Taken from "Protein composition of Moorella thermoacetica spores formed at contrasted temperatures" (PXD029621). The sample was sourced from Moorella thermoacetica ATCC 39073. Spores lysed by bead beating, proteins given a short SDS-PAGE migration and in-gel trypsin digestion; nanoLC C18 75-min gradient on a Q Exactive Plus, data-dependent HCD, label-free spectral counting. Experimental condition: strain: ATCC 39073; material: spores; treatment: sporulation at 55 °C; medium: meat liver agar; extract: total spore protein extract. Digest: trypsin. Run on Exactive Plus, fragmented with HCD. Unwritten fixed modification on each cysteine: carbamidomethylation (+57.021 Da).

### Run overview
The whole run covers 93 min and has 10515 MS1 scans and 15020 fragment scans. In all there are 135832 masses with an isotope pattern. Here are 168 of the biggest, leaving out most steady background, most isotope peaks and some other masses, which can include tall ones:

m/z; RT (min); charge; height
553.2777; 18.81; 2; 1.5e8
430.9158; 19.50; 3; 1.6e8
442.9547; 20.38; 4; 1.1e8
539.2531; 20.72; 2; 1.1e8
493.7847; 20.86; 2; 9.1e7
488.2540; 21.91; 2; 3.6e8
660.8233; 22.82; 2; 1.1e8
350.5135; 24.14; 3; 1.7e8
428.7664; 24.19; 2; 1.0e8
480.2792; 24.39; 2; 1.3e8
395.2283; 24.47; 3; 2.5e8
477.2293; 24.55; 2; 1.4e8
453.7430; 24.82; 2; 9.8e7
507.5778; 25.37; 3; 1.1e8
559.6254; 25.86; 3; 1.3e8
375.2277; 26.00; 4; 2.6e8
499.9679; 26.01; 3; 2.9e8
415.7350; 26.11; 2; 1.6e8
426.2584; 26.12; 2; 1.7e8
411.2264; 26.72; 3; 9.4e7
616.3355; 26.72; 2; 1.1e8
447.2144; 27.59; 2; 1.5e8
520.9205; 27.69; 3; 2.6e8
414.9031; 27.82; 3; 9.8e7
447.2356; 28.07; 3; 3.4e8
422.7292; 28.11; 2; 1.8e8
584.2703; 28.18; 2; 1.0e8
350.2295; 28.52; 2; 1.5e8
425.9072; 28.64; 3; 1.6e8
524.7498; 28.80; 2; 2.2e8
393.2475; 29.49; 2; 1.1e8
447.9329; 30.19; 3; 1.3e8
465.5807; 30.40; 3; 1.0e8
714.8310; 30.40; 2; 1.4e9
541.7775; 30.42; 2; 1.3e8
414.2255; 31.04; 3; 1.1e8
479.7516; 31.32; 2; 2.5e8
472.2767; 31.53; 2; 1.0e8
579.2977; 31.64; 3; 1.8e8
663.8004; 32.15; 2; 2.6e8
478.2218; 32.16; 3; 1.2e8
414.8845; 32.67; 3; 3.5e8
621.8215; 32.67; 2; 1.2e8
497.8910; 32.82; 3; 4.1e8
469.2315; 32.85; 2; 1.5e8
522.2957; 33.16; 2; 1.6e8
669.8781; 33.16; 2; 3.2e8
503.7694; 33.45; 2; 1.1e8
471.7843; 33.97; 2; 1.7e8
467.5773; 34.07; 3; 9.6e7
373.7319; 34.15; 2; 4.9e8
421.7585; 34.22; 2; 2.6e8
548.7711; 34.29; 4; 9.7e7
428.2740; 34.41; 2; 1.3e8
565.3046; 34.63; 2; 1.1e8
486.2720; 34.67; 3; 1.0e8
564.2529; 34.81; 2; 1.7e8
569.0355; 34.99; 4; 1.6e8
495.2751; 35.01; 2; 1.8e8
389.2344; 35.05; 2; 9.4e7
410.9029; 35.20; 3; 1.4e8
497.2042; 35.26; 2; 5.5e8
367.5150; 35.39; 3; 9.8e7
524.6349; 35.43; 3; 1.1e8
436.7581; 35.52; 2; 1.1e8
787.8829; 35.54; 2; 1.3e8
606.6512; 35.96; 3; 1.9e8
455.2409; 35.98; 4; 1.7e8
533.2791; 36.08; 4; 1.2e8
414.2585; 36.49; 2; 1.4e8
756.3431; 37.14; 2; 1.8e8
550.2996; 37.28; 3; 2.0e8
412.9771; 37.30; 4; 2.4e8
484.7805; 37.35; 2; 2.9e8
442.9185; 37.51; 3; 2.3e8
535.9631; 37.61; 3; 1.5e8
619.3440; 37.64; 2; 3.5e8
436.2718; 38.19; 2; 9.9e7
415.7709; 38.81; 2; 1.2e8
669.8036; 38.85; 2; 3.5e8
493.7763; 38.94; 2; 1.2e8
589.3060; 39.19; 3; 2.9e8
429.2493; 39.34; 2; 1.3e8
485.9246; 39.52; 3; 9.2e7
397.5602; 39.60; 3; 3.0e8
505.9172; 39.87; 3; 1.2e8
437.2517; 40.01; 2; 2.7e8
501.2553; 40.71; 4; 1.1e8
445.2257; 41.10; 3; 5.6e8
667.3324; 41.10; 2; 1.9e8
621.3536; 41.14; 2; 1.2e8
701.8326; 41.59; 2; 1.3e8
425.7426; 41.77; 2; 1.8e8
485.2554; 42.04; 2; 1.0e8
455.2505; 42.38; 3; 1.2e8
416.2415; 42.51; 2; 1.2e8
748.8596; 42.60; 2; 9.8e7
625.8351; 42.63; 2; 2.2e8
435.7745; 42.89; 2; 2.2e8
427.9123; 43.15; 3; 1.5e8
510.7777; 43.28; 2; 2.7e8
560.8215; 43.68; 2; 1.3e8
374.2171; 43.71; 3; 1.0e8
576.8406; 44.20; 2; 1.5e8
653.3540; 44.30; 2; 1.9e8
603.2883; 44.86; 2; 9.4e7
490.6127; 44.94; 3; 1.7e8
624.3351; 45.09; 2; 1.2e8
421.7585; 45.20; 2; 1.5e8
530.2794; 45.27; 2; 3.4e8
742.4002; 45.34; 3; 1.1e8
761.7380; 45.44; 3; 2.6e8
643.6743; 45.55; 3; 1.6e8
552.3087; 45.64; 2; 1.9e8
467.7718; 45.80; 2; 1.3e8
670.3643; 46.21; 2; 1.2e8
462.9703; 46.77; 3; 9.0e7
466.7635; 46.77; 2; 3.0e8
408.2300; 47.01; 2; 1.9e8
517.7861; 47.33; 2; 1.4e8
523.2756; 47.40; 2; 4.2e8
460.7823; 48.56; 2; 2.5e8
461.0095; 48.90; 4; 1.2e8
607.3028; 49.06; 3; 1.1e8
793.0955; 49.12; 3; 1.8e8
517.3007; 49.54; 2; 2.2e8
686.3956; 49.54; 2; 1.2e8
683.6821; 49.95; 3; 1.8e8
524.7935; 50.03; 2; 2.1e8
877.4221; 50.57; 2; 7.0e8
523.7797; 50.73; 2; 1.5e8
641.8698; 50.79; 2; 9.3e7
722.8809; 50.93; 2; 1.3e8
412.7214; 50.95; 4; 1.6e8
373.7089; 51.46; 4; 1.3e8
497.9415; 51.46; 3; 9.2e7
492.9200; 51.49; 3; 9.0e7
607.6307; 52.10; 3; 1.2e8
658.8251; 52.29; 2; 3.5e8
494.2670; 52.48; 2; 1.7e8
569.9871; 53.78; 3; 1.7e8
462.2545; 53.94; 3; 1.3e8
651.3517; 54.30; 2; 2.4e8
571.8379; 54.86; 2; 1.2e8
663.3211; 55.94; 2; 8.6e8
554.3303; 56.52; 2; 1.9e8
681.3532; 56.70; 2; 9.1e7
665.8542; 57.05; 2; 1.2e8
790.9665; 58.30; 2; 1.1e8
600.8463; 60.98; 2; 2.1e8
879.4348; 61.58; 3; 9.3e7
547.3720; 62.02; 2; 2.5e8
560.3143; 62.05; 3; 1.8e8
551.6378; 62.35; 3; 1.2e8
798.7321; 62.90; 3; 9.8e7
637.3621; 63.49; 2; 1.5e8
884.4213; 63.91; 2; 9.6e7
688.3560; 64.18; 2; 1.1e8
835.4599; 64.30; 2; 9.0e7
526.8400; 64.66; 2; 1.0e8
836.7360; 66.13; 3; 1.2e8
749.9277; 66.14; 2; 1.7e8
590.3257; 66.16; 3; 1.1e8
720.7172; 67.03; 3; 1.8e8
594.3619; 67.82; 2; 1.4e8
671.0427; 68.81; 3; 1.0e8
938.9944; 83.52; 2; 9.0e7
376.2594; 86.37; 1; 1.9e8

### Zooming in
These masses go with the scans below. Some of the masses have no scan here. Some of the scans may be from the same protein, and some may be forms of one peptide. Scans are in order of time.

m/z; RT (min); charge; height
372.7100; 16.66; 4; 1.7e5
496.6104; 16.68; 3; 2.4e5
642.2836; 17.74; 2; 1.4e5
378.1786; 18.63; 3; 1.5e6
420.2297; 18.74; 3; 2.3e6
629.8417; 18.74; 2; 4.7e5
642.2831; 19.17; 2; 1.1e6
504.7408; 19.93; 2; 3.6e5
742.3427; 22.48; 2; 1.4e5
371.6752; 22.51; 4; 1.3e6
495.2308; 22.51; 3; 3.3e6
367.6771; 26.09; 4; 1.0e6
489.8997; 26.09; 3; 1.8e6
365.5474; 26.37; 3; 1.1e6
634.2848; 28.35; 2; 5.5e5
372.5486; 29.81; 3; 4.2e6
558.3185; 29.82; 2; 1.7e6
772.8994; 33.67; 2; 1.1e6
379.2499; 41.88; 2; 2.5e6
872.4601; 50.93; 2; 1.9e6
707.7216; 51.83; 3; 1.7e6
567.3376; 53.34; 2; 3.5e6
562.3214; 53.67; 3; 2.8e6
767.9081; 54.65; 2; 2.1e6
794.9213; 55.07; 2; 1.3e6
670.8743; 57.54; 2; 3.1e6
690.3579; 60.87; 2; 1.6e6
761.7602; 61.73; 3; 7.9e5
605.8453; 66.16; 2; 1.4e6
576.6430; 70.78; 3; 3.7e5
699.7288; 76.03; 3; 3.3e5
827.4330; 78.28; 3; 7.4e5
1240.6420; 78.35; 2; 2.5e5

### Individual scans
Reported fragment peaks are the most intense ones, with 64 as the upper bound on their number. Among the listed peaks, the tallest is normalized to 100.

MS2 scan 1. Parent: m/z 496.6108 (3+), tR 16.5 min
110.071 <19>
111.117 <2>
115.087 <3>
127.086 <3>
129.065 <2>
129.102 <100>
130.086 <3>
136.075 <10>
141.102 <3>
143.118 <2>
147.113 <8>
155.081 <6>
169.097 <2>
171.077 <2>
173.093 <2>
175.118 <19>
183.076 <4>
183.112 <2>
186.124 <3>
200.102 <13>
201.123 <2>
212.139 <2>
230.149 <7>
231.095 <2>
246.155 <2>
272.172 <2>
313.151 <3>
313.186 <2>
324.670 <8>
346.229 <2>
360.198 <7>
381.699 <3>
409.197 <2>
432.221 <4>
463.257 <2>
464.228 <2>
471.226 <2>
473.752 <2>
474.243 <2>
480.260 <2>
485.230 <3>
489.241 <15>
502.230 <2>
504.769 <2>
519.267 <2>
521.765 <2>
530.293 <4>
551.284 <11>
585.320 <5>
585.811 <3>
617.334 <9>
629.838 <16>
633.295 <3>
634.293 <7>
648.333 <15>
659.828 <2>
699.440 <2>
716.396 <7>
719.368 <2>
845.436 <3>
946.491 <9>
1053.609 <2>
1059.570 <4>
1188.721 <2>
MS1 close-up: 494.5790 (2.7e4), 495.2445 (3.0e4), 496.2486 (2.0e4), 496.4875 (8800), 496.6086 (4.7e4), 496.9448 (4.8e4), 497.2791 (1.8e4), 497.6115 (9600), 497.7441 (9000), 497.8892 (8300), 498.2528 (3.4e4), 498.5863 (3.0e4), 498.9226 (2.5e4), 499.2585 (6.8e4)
Fragment ions:
175.118 → y_1
360.198 → y_4
489.241 → y_5
617.334 → y_6
716.396 → y_7
845.436 → y_8
946.491 → y_9
473.752 → y_9^2+
1059.570 → y_10
530.293 → y_10^2+
629.838 → y_12^2+
230.149 → b_2
471.226 → y_5-H2O
585.320 → y_11-H2O^2+
585.811 → y_11-NH3^2+
212.139 → b_2-H2O
313.186 → b_6-H2O^2+
Sequences that fit:
#1 TKAQITEVKEAGGR	99%

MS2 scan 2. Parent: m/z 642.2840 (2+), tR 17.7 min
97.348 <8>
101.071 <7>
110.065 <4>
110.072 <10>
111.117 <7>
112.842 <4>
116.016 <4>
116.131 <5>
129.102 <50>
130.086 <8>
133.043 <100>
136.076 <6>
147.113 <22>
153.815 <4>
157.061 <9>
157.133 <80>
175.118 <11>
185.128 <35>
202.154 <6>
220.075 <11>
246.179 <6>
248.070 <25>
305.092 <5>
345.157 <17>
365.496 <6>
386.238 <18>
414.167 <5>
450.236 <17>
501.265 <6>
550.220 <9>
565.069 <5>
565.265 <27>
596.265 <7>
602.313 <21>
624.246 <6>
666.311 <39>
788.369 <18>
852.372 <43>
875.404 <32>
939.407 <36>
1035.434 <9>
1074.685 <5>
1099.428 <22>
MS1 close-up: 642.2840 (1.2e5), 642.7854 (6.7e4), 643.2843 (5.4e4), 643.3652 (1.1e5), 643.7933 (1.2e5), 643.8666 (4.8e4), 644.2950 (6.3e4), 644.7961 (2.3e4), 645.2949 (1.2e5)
Fragment ions:
147.113 → y_1
246.179 → y_2
450.236 → y_4
565.265 → y_5
666.311 → y_6
852.372 → y_8
939.407 → y_9
1099.428 → y_10
550.220 → y_10^2+
185.128 → b_2
345.157 → b_3
129.102 → y_1-H2O
130.086 → y_1-NH3
386.238 → y_4-CH4SO
501.265 → y_5-CH4SO
602.313 → y_6-CH4SO
875.404 → y_9-CH4SO
1035.434 → y_10-CH4SO
157.133 → a_2
220.075 → int(CS-CO)
248.070 → int(CS)
305.092 → int(CSG)
133.043 → C(cam) immonium
Sequences that fit:
#1 ALCSGETDGM[Oxidation]VK	99%

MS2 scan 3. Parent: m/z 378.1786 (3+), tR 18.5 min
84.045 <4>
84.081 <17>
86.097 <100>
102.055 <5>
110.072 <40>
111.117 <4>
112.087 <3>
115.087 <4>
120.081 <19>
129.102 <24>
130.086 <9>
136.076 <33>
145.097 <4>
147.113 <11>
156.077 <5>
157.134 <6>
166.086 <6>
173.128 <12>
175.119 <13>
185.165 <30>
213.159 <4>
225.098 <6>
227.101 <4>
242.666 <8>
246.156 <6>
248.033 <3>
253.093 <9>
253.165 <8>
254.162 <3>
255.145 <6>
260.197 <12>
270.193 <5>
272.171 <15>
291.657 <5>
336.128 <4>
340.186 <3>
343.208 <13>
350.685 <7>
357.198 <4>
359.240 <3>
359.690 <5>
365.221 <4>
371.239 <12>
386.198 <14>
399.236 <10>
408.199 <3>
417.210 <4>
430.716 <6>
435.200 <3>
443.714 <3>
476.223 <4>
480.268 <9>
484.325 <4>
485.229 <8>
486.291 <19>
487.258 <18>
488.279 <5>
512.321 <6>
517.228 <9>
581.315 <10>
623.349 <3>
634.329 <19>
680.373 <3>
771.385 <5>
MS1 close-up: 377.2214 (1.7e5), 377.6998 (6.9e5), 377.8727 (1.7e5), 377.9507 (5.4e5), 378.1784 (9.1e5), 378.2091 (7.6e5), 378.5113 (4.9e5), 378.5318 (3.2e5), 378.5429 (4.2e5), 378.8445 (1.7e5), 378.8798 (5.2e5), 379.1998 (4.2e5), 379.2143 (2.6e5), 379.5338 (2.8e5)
Fragment ions:
175.119 → y_1
272.171 → y_2
487.258 → y_4
634.329 → y_5
771.385 → y_6
386.198 → y_6^2+
443.714 → y_7^2+
517.228 → y_8^2+
254.162 → y_2-H2O
255.145 → y_2-NH3
435.200 → y_7-NH3^2+
485.229 → y_8-CH4SO^2+
110.072 → H immonium
112.087 → R-NH3 immonium
120.081 → F immonium
Sequences that fit:
#1 VM[Oxidation]DHFTNPR	99%

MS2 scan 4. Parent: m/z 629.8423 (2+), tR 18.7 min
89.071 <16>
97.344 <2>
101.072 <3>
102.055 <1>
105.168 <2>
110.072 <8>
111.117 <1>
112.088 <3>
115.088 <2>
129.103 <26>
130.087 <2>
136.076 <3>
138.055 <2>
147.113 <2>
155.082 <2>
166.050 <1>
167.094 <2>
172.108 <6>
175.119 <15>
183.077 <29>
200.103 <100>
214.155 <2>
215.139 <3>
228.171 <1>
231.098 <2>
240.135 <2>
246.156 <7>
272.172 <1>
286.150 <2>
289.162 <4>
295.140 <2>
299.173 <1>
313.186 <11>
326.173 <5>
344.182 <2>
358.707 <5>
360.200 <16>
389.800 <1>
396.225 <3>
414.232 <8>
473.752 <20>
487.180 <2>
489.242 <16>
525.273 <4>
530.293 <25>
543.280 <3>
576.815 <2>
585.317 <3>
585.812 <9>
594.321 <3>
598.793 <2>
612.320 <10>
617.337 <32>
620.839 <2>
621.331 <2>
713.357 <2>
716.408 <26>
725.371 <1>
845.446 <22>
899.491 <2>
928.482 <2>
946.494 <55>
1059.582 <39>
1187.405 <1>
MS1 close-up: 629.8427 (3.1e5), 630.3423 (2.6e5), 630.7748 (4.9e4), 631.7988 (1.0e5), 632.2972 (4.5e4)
Compared with scan 1, this peptide measures about 229.14 Da lighter. Recurring here: that scan's y_5, y_6, y_7, y_8, y_9, y_9^2+, y_10 and y_10^2+.
Fragment ions:
175.119 → y_1
289.162 → y_3
360.200 → y_4
489.242 → y_5
617.337 → y_6
716.408 → y_7
358.707 → y_7^2+
845.446 → y_8
946.494 → y_9
473.752 → y_9^2+
1059.582 → y_10
530.293 → y_10^2+
594.321 → y_11^2+
200.103 → b_2
313.186 → b_3
414.232 → b_4
543.280 → b_5
899.491 → b_8
928.482 → y_9-H2O
585.317 → y_11-H2O^2+
585.812 → y_11-NH3^2+
183.077 → b_2-NH3
396.225 → b_4-H2O
525.273 → b_5-H2O
172.108 → a_2
620.839 → precursor-H2O^2+
621.331 → precursor-NH3^2+
215.139 → int(IT)
228.171 → int(VK)
231.098 → int(TE)
326.173 → int(ITE-H2O)
344.182 → int(ITE)
101.072 → Q immonium
102.055 → E immonium
112.088 → R-NH3 immonium
Sequences that fit:
#1 AQITEVKEAGGR	99%

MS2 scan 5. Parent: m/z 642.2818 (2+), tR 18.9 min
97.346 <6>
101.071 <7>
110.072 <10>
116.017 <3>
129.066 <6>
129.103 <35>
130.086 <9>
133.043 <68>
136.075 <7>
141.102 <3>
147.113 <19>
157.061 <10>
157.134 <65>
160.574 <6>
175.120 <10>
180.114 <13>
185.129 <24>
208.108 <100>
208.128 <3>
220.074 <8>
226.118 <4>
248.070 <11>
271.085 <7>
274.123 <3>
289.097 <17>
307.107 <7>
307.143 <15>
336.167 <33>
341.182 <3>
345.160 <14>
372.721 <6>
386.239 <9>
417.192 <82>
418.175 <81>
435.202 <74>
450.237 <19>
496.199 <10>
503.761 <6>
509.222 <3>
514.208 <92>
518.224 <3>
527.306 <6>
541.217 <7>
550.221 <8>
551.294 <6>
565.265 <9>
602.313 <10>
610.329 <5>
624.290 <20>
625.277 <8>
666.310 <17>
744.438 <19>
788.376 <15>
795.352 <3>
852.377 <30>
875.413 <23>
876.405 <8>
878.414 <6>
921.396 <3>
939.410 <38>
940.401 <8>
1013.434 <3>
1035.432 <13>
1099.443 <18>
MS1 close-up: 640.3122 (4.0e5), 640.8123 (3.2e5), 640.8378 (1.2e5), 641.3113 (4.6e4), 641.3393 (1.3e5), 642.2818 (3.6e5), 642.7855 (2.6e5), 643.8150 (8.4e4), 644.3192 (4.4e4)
Same precursor as scan 2. Shared peaks include scan 2's y_1, y_4, y_5, y_6, y_8, y_9, y_10 and y_10^2+.
Fragment ions:
147.113 → y_1
450.237 → y_4
565.265 → y_5
666.310 → y_6
795.352 → y_7
852.377 → y_8
939.410 → y_9
1099.443 → y_10
550.221 → y_10^2+
185.129 → b_2
345.160 → b_3
129.103 → y_1-H2O
130.086 → y_1-NH3
386.239 → y_4-CH4SO
602.313 → y_6-CH4SO
788.376 → y_8-CH4SO
418.175 → y_8-NH3^2+
875.413 → y_9-CH4SO
921.396 → y_9-H2O
518.224 → y_10-CH4SO^2+
541.217 → y_10-H2O^2+
157.134 → a_2
133.043 → C(cam) immonium
Sequences that fit:
#1 ALCSGETDGM[Oxidation]VK	99%

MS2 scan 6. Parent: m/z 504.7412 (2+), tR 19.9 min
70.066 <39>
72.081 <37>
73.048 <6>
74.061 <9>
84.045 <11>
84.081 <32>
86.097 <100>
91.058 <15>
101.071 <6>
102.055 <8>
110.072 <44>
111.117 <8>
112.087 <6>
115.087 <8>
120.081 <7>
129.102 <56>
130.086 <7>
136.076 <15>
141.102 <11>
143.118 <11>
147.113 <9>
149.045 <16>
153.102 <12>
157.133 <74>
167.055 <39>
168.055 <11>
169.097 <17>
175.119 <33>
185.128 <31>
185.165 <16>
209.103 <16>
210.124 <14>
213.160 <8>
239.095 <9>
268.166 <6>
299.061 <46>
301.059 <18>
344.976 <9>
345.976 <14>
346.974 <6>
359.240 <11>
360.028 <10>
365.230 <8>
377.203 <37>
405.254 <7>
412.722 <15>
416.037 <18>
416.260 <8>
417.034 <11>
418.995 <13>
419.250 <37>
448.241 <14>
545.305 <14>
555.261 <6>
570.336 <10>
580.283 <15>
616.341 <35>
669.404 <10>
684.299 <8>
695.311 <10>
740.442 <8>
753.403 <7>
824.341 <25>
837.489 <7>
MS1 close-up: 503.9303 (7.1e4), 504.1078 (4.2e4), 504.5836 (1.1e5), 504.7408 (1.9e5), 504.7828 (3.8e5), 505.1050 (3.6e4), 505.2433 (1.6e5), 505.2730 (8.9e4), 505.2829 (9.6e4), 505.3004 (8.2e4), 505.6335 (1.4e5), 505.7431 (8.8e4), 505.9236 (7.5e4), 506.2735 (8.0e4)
Fragment ions:
175.119 → y_1
580.283 → y_4
695.311 → y_5
185.128 → b_2
157.133 → a_2
84.045 → E-H2O immonium
86.097 → L/I immonium
101.071 → Q immonium
102.055 → E immonium
112.087 → R-NH3 immonium
136.076 → Y immonium
Sequences that fit:
#1 AIEDYQNR	99%

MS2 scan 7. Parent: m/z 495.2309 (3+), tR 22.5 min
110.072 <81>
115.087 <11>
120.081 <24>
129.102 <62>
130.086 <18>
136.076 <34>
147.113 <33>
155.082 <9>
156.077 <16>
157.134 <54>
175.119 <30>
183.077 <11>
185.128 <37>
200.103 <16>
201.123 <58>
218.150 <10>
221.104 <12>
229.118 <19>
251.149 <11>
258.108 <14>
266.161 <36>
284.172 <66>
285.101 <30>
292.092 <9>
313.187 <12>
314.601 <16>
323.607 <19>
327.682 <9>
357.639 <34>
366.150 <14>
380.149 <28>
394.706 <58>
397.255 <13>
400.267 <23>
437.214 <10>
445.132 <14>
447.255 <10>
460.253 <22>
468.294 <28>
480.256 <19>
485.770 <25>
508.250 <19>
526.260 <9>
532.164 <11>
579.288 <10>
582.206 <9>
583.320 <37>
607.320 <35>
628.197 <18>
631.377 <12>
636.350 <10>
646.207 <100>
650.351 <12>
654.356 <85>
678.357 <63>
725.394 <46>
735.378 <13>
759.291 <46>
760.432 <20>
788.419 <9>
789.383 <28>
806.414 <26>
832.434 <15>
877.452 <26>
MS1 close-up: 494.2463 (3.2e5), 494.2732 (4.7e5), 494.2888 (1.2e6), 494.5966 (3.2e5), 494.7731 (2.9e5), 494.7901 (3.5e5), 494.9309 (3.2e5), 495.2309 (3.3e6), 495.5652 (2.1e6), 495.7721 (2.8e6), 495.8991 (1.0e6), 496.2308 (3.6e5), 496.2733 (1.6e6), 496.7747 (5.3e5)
Fragment ions:
147.113 → y_1
284.172 → y_2
397.255 → y_3
468.294 → y_4
583.320 → y_5
654.356 → y_6
327.682 → y_6^2+
725.394 → y_7
285.101 → b_2
445.132 → b_3
532.164 → b_4
646.207 → b_5
323.607 → b_5^2+
759.291 → b_6
380.149 → b_6^2+
129.102 → y_1-H2O
130.086 → y_1-NH3
266.161 → y_2-H2O
636.350 → y_6-H2O
221.104 → b_2-CH4SO
582.206 → b_5-CH4SO
628.197 → b_5-H2O
314.601 → b_5-H2O^2+
157.134 → int(LA-CO)
185.128 → int(LA)
251.149 → int(LH)
258.108 → int(AAD)
437.214 → int(DALH)
110.072 → H immonium
Sequences that fit:
#1 M[Oxidation]HCSNLAADALHK	99%

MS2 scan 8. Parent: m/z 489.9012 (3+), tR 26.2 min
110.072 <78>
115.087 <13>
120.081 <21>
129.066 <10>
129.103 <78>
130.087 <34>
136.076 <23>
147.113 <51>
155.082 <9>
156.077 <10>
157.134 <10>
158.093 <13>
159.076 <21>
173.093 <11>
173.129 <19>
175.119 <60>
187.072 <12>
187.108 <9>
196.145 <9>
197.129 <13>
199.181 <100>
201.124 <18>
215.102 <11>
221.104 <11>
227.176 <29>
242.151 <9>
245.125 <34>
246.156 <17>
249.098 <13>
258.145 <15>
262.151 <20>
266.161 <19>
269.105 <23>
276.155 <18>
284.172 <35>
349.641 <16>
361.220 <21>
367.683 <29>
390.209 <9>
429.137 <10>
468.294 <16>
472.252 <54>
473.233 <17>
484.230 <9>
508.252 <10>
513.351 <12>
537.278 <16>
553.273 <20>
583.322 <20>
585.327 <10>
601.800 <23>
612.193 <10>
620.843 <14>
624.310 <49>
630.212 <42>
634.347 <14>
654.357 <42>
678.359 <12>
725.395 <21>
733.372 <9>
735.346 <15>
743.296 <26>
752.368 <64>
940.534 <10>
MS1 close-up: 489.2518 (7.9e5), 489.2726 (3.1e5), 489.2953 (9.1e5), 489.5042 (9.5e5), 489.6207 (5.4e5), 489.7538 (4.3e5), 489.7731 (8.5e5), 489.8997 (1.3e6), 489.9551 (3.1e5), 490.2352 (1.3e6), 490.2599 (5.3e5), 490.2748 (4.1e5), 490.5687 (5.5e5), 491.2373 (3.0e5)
Relative to scan 7, this peptide measures about 15.99 Da lighter. Recurring here: that scan's y_1, y_2, y_4, y_5, y_6 and y_7. Moved by the same mass: that scan's b_2 to 269.105, b_3 to 429.137, b_5 to 630.212, b_6 to 743.296.
Fragment ions:
147.113 → y_1
284.172 → y_2
468.294 → y_4
583.322 → y_5
654.357 → y_6
725.395 → y_7
269.105 → b_2
429.137 → b_3
630.212 → b_5
743.296 → b_6
129.103 → y_1-H2O
130.087 → y_1-NH3
266.161 → y_2-H2O
110.072 → H immonium
Sequences that fit:
#1 MHCSNLAADALHK	99%
Looks chimeric with: LLQAYQSR, 2+, precursor 489.77. Ions: y_1 175.119, b_2 227.176, y_2 262.151, y_3 390.209, y_4 553.273, y_5 624.310, y_6 752.368

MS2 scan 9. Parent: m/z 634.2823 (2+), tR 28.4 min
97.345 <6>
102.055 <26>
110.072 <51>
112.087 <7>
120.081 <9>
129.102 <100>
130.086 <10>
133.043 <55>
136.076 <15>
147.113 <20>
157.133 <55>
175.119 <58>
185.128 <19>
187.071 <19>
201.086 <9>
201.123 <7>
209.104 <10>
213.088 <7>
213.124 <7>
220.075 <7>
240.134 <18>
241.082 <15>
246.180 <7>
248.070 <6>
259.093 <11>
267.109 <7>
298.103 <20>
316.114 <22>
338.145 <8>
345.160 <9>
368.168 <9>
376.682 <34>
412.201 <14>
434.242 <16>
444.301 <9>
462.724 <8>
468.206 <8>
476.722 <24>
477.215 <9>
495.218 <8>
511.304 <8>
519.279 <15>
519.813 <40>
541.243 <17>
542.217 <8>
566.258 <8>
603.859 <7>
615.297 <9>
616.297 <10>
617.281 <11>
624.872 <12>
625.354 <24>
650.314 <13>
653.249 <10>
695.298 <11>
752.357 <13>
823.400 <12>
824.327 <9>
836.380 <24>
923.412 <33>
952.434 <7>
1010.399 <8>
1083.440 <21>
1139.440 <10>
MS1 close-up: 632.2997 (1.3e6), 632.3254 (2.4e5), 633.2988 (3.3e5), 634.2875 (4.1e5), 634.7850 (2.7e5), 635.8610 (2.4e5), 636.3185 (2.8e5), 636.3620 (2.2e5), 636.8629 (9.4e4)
Relative to scan 5, the neutral mass is about 16.00 Da lighter. Recurring here: that scan's b_2, b_3 and y_1. Moved by the same mass: scan 5's y_4 to 434.242, y_6 to 650.314, y_8 to 836.380, y_9 to 923.412, y_10 to 1083.440.
Fragment ions:
147.113 → y_1
246.180 → y_2
434.242 → y_4
650.314 → y_6
836.380 → y_8
923.412 → y_9
1083.440 → y_10
542.217 → y_10^2+
185.128 → b_2
345.160 → b_3
129.102 → y_1-H2O
130.086 → y_1-NH3
157.133 → a_2
102.055 → E immonium
133.043 → C(cam) immonium
Sequences that fit:
#1 ALCSGETDGMVK	90%

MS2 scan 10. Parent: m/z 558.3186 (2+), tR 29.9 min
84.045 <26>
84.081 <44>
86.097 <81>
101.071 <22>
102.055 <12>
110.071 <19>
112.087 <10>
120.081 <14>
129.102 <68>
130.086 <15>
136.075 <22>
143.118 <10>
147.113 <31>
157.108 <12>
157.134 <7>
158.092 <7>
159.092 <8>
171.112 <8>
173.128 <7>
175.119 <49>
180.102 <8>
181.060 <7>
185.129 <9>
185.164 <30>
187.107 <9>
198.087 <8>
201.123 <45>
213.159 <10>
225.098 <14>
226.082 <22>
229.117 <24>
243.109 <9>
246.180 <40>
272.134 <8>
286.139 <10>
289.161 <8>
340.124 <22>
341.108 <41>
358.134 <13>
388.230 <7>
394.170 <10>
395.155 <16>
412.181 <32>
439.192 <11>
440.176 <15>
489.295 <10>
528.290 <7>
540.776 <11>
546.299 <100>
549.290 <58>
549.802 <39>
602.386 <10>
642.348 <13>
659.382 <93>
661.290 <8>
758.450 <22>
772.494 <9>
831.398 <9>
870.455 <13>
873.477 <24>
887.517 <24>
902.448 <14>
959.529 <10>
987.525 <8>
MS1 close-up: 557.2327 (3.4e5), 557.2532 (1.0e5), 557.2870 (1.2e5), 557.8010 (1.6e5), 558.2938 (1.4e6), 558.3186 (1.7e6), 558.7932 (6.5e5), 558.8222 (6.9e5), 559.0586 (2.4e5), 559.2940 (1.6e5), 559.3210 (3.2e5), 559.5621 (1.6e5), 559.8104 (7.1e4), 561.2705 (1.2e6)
Fragment ions:
147.113 → y_1
246.180 → y_2
602.386 → y_5
772.494 → y_7
887.517 → y_8
229.117 → b_2
870.455 → b_8
129.102 → y_1-H2O
130.086 → y_1-NH3
201.123 → a_2
549.802 → precursor-NH3^2+
286.139 → int(DGI)
84.045 → E-H2O immonium
84.081 → K-NH3 immonium
86.097 → L/I immonium
102.055 → E immonium
Sequences that fit:
#1 VEDGIIKDVK	99%
Looks chimeric with: QNDVLGTVNR, 2+, precursor 558.29. Ions: y_1 175.119, b_2 243.109, y_2 289.161, b_3 358.134, y_3 388.230, y_5 546.299, y_6 659.382, y_7 758.450, y_8 873.477, y_9 987.525

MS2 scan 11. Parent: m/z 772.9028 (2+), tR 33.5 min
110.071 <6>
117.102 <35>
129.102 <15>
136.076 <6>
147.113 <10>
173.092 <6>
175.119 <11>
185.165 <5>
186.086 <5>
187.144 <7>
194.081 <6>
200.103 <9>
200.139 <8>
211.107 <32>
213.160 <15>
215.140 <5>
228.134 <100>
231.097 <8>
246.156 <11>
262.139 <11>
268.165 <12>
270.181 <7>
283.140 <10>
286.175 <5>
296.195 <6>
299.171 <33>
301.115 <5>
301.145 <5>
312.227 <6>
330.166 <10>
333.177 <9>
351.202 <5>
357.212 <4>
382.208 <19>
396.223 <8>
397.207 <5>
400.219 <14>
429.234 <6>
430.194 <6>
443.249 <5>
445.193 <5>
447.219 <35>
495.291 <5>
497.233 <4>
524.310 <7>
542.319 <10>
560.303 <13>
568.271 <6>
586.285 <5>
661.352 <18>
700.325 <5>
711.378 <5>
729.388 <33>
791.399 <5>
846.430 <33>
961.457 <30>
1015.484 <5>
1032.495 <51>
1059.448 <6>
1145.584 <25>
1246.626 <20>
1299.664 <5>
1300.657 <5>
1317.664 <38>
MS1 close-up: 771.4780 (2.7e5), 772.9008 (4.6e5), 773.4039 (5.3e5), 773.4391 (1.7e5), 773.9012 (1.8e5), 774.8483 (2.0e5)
Fragment ions:
147.113 → y_1
262.139 → y_2
333.177 → y_3
447.219 → y_4
560.303 → y_5
661.352 → y_6
846.430 → y_8
961.457 → y_9
1032.495 → y_10
1145.584 → y_11
1246.626 → y_12
1317.664 → y_13
228.134 → b_2
299.171 → b_3
400.219 → b_4
129.102 → y_1-H2O
430.194 → y_4-NH3
1299.664 → y_13-H2O
211.107 → b_2-NH3
382.208 → b_4-H2O
495.291 → b_5-H2O
200.139 → a_2
173.092 → int(AT)
186.086 → int(GQ)
187.144 → int(TL-CO)
200.103 → int(QA)
215.140 → int(TL)
268.165 → int(ATL-H2O)
286.175 → int(ATL)
301.115 → int(DGQ)
357.212 → int(ATLA)
1300.657 → y_13-H2O 13C
Sequences that fit:
#1 VQATLADGQTINADK	99%

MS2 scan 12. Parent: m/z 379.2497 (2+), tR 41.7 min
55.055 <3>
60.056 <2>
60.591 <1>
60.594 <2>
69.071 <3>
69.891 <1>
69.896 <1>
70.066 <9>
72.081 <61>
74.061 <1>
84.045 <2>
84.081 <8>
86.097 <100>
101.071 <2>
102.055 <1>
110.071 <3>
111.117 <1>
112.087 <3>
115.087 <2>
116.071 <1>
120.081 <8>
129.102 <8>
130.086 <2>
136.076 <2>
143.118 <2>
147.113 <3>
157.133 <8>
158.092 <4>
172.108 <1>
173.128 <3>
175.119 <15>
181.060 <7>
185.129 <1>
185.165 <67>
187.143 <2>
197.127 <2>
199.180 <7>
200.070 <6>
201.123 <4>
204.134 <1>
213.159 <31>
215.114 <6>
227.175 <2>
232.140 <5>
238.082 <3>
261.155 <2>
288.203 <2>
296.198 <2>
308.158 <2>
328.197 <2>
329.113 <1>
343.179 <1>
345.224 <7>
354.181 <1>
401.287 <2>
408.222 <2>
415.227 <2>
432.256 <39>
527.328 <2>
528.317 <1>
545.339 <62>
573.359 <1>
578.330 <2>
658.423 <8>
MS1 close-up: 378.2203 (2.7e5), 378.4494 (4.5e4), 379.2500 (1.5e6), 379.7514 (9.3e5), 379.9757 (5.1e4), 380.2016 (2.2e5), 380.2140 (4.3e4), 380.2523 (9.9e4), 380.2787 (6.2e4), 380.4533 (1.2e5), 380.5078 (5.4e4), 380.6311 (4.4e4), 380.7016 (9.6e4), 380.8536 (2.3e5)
Fragment ions:
175.119 → y_1
232.140 → y_2
345.224 → y_3
432.256 → y_4
545.339 → y_5
658.423 → y_6
213.159 → b_2
158.092 → y_1-NH3
215.114 → y_2-NH3
328.197 → y_3-NH3
415.227 → y_4-NH3
527.328 → y_5-H2O
528.317 → y_5-NH3
185.165 → a_2
173.128 → int(IS-CO)
199.180 → int(LI-CO)
201.123 → int(IS)
227.175 → int(LI)
72.081 → V immonium
86.097 → L/I immonium
112.087 → R-NH3 immonium
Sequences that fit:
#1 VLISIGR	99%

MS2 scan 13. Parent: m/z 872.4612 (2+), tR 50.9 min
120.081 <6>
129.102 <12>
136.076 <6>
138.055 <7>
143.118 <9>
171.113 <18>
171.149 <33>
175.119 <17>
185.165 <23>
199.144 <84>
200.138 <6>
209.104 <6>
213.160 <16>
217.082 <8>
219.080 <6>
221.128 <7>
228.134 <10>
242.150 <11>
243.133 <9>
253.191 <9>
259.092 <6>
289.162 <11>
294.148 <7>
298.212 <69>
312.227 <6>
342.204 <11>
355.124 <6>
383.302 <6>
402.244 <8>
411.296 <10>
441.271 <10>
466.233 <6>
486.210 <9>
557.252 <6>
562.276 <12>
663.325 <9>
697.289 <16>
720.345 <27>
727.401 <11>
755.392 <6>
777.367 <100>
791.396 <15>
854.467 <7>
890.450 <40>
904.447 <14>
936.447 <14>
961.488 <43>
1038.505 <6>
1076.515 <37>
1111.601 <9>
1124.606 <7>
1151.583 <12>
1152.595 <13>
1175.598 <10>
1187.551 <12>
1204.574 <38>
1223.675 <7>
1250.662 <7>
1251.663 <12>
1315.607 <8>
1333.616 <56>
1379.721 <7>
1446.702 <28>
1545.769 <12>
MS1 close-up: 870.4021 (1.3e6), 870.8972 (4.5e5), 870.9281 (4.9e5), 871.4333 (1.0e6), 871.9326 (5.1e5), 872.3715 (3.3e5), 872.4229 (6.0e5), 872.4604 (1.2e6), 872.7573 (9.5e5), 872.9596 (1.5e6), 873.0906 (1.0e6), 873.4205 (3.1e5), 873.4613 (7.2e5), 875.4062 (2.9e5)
Fragment ions:
175.119 → y_1
289.162 → y_2
402.244 → y_3
562.276 → y_4
663.325 → y_5
720.345 → y_6
777.367 → y_7
890.450 → y_8
961.488 → y_9
1076.515 → y_10
1204.574 → y_11
1333.616 → y_12
1446.702 → y_13
1545.769 → y_14
199.144 → b_2
298.212 → b_3
411.296 → b_4
854.467 → b_8
1187.551 → y_11-NH3
1315.607 → y_12-H2O
171.149 → a_2
383.302 → a_4
143.118 → int(LG-CO)
171.113 → int(LG)
185.165 → int(VI-CO)
200.138 → int(LN-CO)
213.160 → int(VI)
228.134 → int(LN)
242.150 → int(ALG)
243.133 → int(IE)
312.227 → int(VVI)
342.204 → int(VIE)
441.271 → int(VVIE)
Sequences that fit:
#1 VVVIEQDALGGTCLNR	90%

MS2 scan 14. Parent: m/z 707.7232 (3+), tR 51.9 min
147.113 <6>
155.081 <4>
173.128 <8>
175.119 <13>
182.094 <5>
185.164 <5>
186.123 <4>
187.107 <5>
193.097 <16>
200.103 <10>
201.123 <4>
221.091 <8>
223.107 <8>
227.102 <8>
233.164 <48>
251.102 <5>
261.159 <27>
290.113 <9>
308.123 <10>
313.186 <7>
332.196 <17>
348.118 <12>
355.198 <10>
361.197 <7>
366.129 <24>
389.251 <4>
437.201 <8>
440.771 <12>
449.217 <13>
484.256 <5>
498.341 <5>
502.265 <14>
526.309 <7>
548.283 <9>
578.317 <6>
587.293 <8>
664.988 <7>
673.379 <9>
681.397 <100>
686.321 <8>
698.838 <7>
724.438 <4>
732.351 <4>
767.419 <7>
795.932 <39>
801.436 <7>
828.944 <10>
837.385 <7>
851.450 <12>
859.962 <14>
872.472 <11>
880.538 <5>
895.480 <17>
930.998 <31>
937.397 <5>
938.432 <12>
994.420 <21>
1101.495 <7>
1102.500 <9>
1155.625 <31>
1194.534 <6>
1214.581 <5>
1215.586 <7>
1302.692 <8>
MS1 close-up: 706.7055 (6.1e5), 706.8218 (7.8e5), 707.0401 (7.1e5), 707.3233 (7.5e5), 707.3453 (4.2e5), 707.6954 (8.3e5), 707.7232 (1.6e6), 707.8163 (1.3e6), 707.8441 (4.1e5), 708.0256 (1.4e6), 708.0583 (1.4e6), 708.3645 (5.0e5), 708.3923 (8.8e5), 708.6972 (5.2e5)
Fragment ions:
175.119 → y_1
498.341 → y_4
724.438 → y_6
880.538 → y_7
440.771 → y_7^2+
681.397 → y_12^2+
767.419 → y_14^2+
795.932 → y_15^2+
859.962 → y_16^2+
895.480 → y_17^2+
930.998 → y_18^2+
261.159 → b_2
332.196 → b_3
851.450 → y_16-NH3^2+
233.164 → a_2
200.103 → int(AQ)
227.102 → int(PE)
Sequences that fit:
#1 FIAAQGGDPAVVDRPELLPR	99%

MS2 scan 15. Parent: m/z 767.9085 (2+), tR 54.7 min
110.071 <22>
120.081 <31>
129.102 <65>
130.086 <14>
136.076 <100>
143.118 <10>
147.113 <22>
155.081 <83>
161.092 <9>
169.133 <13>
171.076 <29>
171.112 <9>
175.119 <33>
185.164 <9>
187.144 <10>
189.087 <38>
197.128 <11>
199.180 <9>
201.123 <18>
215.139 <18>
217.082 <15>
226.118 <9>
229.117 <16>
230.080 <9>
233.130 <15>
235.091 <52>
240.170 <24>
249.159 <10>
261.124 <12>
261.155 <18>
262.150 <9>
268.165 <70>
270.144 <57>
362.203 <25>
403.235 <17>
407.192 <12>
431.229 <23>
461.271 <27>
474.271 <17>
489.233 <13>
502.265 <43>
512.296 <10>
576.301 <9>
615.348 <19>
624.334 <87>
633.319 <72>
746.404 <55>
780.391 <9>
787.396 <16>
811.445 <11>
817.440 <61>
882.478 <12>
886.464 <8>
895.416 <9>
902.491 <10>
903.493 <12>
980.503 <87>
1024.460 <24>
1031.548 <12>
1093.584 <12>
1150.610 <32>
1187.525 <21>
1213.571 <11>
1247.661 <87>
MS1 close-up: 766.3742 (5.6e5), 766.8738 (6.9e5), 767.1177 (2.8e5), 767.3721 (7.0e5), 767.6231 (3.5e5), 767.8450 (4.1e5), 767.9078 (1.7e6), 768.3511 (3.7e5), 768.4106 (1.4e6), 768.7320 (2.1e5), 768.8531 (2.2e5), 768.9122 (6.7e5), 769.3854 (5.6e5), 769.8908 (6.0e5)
Fragment ions:
147.113 → y_1
261.155 → y_2
362.203 → y_3
461.271 → y_4
576.301 → y_5
633.319 → y_6
746.404 → y_7
817.440 → y_8
980.503 → y_9
1093.584 → y_10
1150.610 → y_11
1247.661 → y_12
624.334 → y_12^2+
189.087 → b_2
902.491 → b_9
129.102 → y_1-H2O
130.086 → y_1-NH3
171.076 → b_2-H2O
270.144 → b_3-H2O
161.092 → a_2
143.118 → int(GI-CO)
155.081 → int(PG)
169.133 → int(VP-CO)
171.112 → int(GI)
197.128 → int(VP)
201.123 → int(VT)
268.165 → int(PGI)
431.229 → int(PGIY)
502.265 → int(PGIYA)
615.348 → int(PGIYAI)
136.076 → Y immonium
Sequences that fit:
#1 TSVPGIYAIGDVTNK	99%

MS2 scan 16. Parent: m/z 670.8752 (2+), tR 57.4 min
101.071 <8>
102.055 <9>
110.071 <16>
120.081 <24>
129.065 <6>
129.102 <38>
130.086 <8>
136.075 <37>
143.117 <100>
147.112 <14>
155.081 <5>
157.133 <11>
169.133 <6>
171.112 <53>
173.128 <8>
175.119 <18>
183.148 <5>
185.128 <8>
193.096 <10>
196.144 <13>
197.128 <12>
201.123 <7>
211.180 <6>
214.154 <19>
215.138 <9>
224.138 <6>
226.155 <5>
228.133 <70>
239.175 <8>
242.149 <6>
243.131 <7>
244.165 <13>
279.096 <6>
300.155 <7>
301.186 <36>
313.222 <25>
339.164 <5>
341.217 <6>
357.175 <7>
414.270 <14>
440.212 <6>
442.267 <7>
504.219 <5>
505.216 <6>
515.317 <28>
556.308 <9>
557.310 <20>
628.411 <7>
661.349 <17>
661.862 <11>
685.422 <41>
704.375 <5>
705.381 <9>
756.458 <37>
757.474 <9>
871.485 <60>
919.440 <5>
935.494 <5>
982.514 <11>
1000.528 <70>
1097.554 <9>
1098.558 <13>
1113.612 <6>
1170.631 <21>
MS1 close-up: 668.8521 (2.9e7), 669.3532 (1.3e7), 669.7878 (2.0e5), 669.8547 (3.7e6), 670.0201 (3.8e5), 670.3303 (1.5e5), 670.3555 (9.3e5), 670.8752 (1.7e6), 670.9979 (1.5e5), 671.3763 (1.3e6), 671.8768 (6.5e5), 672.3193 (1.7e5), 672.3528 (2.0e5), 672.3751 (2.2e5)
Fragment ions:
147.112 → y_1
244.165 → y_2
301.186 → y_3
414.270 → y_4
515.317 → y_5
685.422 → y_7
756.458 → y_8
871.485 → y_9
1000.528 → y_10
1113.612 → y_11
557.310 → y_11^2+
1170.631 → y_12
171.112 → b_2
228.133 → b_3
341.217 → b_4
129.102 → y_1-H2O
130.086 → y_1-NH3
226.155 → y_2-H2O
982.514 → y_10-H2O
143.117 → a_2
313.222 → a_4
661.862 → precursor-H2O^2+
101.071 → int(AG-CO)
129.065 → int(AG)
155.081 → int(GP)
197.128 → int(IT-H2O)
215.138 → int(IT)
242.149 → int(AGI)
243.131 → int(LE)
300.155 → int(GLE)
357.175 → int(DAGI)
102.055 → E immonium
Sequences that fit:
#1 GLGLEDAGITLGPK	99%

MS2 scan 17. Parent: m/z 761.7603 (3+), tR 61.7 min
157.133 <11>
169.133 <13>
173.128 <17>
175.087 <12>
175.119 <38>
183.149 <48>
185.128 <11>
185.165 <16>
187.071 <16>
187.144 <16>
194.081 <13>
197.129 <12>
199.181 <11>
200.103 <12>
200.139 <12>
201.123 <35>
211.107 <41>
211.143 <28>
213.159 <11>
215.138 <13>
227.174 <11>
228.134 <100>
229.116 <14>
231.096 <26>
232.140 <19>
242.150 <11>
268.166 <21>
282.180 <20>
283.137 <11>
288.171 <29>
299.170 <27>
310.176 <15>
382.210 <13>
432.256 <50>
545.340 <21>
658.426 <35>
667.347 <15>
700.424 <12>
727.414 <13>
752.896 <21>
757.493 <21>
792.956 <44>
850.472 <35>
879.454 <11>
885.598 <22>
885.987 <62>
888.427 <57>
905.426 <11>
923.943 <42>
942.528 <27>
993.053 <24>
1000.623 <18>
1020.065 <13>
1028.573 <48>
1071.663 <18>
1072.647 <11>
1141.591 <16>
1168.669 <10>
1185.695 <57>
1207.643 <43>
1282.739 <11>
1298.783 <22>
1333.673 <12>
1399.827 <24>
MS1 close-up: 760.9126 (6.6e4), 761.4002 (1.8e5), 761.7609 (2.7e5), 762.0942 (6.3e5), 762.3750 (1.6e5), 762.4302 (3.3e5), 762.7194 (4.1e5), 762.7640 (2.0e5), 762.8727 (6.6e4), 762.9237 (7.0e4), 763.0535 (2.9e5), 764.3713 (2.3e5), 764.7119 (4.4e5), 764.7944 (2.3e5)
Compared with scan 11, this peptide measures about 738.47 Da heavier. Shared peaks include that scan's b_2 and b_3. Shifted by that mass: scan 11's y_1 to 885.598 (y_8 here), y_2 to 1000.623 (y_9 here), y_3 to 1071.663 (y_10 here), y_4 to 1185.695 (y_11 here), y_5 to 1298.783 (y_12 here).
Fragment ions:
175.119 → y_1
232.140 → y_2
432.256 → y_4
545.340 → y_5
658.426 → y_6
757.493 → y_7
885.598 → y_8
1000.623 → y_9
1071.663 → y_10
1185.695 → y_11
1298.783 → y_12
1399.827 → y_13
700.424 → y_13^2+
792.956 → y_15^2+
850.472 → y_16^2+
885.987 → y_17^2+
942.528 → y_18^2+
993.053 → y_19^2+
1028.573 → y_20^2+
228.134 → b_2
299.170 → b_3
1168.669 → y_11-NH3
1020.065 → y_20-NH3^2+
211.107 → b_2-NH3
382.210 → b_4-H2O
200.139 → a_2
157.133 → int(LA-CO)
173.128 → int(IS-CO)
185.128 → int(LA)
185.165 → int(VL-CO)
187.071 → int(AD)
187.144 → int(TL-CO)
197.129 → int(TL-H2O)
199.181 → int(LI-CO)
200.103 → int(QA)
201.123 → int(IS)
213.159 → int(VL)
215.138 → int(TL)
227.174 → int(LI)
Sequences that fit:
#1 VQATLADGQTINADKVLISIGR	99%

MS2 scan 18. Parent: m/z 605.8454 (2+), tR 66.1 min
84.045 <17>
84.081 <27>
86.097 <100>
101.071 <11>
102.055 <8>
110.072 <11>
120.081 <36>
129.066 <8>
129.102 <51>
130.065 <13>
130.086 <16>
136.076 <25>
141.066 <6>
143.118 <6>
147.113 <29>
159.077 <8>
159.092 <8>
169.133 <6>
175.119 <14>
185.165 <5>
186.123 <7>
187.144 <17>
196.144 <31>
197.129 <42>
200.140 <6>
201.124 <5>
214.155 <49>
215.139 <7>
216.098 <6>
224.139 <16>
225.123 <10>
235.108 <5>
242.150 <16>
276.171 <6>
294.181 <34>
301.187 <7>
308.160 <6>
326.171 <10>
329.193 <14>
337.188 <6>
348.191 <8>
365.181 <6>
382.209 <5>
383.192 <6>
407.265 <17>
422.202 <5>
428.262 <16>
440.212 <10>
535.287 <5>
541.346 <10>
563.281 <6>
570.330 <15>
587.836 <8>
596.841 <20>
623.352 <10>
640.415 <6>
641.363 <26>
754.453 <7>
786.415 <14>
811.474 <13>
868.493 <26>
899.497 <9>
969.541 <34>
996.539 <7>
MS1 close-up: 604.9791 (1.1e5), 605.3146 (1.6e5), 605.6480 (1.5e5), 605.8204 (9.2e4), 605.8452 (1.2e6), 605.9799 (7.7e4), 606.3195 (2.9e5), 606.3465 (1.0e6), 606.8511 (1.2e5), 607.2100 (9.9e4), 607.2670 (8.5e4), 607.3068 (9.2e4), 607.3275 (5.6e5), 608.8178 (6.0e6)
Fragment ions:
147.113 → y_1
294.181 → y_2
407.265 → y_3
754.453 → y_6
811.474 → y_7
868.493 → y_8
969.541 → y_9
242.150 → b_2
570.330 → b_6
641.363 → b_7
129.102 → y_1-H2O
130.086 → y_1-NH3
276.171 → y_2-H2O
224.139 → b_2-H2O
225.123 → b_2-NH3
326.171 → b_3-NH3
382.209 → b_4-H2O
383.192 → b_4-NH3
440.212 → b_5-NH3
623.352 → b_7-H2O
786.415 → b_8-H2O
899.497 → b_9-H2O
101.071 → a_1
214.155 → a_2
596.841 → precursor-H2O^2+
141.066 → int(TG-H2O)
159.077 → int(TG)
187.144 → int(LT-CO)
197.129 → int(LT-H2O)
215.139 → int(LT)
216.098 → int(TGG)
235.108 → int(AY)
348.191 → int(IAY)
84.045 → Q-NH3 immonium
84.081 → K-NH3 immonium
86.097 → L/I immonium
120.081 → F immonium
136.076 → Y immonium
Sequences that fit:
#1 QLTGGIAYLFK	99%

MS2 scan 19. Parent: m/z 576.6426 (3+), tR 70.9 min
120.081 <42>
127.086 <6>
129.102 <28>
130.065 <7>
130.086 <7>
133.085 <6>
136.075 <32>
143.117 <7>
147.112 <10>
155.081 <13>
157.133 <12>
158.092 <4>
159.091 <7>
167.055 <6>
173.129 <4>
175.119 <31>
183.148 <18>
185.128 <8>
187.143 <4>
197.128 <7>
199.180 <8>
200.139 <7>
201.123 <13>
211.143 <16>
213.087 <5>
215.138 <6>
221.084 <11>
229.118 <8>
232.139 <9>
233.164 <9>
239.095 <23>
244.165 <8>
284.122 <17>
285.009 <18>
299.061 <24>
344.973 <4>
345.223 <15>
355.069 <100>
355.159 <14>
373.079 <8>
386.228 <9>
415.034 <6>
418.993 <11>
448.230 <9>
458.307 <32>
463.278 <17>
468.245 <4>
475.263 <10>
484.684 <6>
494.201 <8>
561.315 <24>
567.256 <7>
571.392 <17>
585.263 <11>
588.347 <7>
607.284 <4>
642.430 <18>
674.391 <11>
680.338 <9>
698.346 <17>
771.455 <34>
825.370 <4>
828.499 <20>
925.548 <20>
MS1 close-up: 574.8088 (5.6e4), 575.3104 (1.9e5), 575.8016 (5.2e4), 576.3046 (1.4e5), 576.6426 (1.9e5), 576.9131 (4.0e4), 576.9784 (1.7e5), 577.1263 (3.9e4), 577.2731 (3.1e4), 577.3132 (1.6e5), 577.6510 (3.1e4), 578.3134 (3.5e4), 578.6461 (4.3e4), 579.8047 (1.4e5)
Fragment ions: no assignments
Sequences that fit: no confident match

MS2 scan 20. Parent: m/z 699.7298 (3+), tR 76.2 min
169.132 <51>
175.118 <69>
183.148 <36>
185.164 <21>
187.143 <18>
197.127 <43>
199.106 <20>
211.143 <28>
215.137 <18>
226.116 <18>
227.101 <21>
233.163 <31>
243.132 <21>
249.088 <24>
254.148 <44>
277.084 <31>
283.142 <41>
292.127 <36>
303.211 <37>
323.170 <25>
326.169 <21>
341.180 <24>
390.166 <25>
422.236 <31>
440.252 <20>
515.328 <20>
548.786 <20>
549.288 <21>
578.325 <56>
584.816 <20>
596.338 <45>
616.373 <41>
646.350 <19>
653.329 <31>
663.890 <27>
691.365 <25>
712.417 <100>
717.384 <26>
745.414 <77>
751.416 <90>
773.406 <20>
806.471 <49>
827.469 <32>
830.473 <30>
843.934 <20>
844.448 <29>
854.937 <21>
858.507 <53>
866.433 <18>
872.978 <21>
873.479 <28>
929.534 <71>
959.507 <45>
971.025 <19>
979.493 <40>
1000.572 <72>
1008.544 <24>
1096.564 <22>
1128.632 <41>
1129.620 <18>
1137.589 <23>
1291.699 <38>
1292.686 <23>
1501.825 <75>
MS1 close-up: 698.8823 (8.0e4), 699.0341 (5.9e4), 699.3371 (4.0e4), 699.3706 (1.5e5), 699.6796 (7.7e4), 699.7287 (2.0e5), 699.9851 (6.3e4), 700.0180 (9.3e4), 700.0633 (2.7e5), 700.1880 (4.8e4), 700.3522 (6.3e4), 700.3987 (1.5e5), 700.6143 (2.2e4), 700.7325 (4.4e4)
Fragment ions: no assignments
Sequences that fit: no peptide assigned

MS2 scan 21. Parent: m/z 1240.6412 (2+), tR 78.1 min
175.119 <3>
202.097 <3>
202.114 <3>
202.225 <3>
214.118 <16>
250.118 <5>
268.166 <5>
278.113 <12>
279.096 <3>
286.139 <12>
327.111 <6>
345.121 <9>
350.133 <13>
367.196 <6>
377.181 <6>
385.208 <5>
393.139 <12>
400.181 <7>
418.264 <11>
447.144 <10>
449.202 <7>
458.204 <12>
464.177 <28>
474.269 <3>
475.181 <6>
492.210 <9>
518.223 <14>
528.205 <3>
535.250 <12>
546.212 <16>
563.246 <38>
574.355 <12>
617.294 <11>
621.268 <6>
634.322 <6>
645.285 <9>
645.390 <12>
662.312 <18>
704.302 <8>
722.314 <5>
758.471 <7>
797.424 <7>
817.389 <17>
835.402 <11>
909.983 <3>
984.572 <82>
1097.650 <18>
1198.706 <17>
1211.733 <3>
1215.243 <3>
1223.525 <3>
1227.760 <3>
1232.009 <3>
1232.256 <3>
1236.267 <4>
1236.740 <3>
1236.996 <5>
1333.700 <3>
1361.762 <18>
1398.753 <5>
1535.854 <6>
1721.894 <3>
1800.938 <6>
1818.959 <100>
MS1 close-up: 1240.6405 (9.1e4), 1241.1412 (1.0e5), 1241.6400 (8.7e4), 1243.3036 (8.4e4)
Fragment ions:
418.264 → y_4
574.355 → y_6
645.390 → y_7
758.471 → y_8
984.572 → y_10
1097.650 → y_11
1198.706 → y_12
1361.762 → y_13
1721.894 → y_16
1818.959 → y_17
909.983 → y_17^2+
214.118 → b_2
377.181 → b_3
492.210 → b_4
563.246 → b_5
662.312 → b_6
1800.938 → y_17-H2O
475.181 → b_4-NH3
546.212 → b_5-NH3
645.285 → b_6-NH3
535.250 → a_5
250.118 → int(NY-CO)
268.166 → int(AVP)
278.113 → int(NY)
279.096 → int(YD)
286.139 → int(DAV)
327.111 → int(PSC-H2O)
345.121 → int(PSC)
350.133 → int(YDA)
393.139 → int(NYD)
449.202 → int(YDAV)
458.204 → int(PSCI)
464.177 → int(NYDA)
621.268 → int(PSCIY)
722.314 → int(PSCIYT)
Sequences that fit:
#1 VNYDAVPSCIYTLPEIAGVGLTK	99%

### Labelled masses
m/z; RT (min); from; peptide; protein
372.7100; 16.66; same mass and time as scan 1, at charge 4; TKAQITEVKEAGGR; Dihydrolipoyl dehydrogenase (Q2RHM5)
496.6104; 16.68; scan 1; TKAQITEVKEAGGR; Dihydrolipoyl dehydrogenase (Q2RHM5)
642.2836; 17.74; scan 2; ALCSGETDGM[Oxidation]VK; Dihydrolipoyl dehydrogenase (Q2RHM5)
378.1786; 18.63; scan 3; VM[Oxidation]DHFTNPR; Nitrogen-fixing NifU-like protein (Q2RHY6)
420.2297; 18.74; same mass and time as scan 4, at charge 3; AQITEVKEAGGR; Dihydrolipoyl dehydrogenase (Q2RHM5)
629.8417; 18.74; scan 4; AQITEVKEAGGR; Dihydrolipoyl dehydrogenase (Q2RHM5)
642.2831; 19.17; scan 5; ALCSGETDGM[Oxidation]VK; Dihydrolipoyl dehydrogenase (Q2RHM5)
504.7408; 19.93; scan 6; AIEDYQNR; Nitrogen-fixing NifU-like protein (Q2RHY6)
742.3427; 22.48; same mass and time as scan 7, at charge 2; M[Oxidation]HCSNLAADALHK; Nitrogen-fixing NifU-like protein (Q2RHY6)
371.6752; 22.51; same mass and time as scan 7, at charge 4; M[Oxidation]HCSNLAADALHK; Nitrogen-fixing NifU-like protein (Q2RHY6)
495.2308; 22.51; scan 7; M[Oxidation]HCSNLAADALHK; Nitrogen-fixing NifU-like protein (Q2RHY6)
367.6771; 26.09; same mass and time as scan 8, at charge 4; MHCSNLAADALHK; Nitrogen-fixing NifU-like protein (Q2RHY6)
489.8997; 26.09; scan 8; MHCSNLAADALHK; Nitrogen-fixing NifU-like protein (Q2RHY6)
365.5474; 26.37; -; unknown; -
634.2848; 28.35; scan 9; ALCSGETDGMVK; Dihydrolipoyl dehydrogenase (Q2RHM5)
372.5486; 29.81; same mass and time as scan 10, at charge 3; VEDGIIKDVK; Nitrogen-fixing NifU-like protein (Q2RHY6)
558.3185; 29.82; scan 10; VEDGIIKDVK; Nitrogen-fixing NifU-like protein (Q2RHY6)
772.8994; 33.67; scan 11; VQATLADGQTINADK; Dihydrolipoyl dehydrogenase (Q2RHM5)
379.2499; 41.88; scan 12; VLISIGR; Dihydrolipoyl dehydrogenase (Q2RHM5)
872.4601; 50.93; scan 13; VVVIEQDALGGTCLNR; Dihydrolipoyl dehydrogenase (Q2RHM5)
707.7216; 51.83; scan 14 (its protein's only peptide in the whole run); FIAAQGGDPAVVDRPELLPR; Pyrimidine-nucleoside phosphorylase (Q2RG77) (rests on one peptide)
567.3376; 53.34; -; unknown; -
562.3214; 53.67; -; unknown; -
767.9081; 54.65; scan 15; TSVPGIYAIGDVTNK; Dihydrolipoyl dehydrogenase (Q2RHM5)
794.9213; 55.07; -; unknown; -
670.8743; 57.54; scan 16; GLGLEDAGITLGPK; Dihydrolipoyl dehydrogenase (Q2RHM5)
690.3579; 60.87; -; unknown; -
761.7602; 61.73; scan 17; VQATLADGQTINADKVLISIGR; Dihydrolipoyl dehydrogenase (Q2RHM5)
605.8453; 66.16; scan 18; QLTGGIAYLFK; Dihydrolipoyl dehydrogenase (Q2RHM5)
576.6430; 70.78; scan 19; unknown; -
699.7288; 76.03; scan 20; unknown; -
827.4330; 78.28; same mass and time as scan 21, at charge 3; VNYDAVPSCIYTLPEIAGVGLTK; Dihydrolipoyl dehydrogenase (Q2RHM5)
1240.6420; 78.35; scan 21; VNYDAVPSCIYTLPEIAGVGLTK; Dihydrolipoyl dehydrogenase (Q2RHM5)

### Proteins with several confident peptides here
- Scans 1, 2, 4, 5, 9, 11, 12, 13, 15, 16, 17, 18 and 21: 11 peptides of Dihydrolipoyl dehydrogenase (Moth_1763, Q2RHM5). These scans cover residues 28-43, 91-101, 231-266, 272-285, 296-310, 335-357 and 380-391 of its 459 residues.
- Scans 3, 6, 7, 8 and 10: 4 peptides of Nitrogen-fixing NifU-like protein (Moth_1651, Q2RHY6). These scans cover residues 6-14, 43-52 and 100-120 of its 125 residues.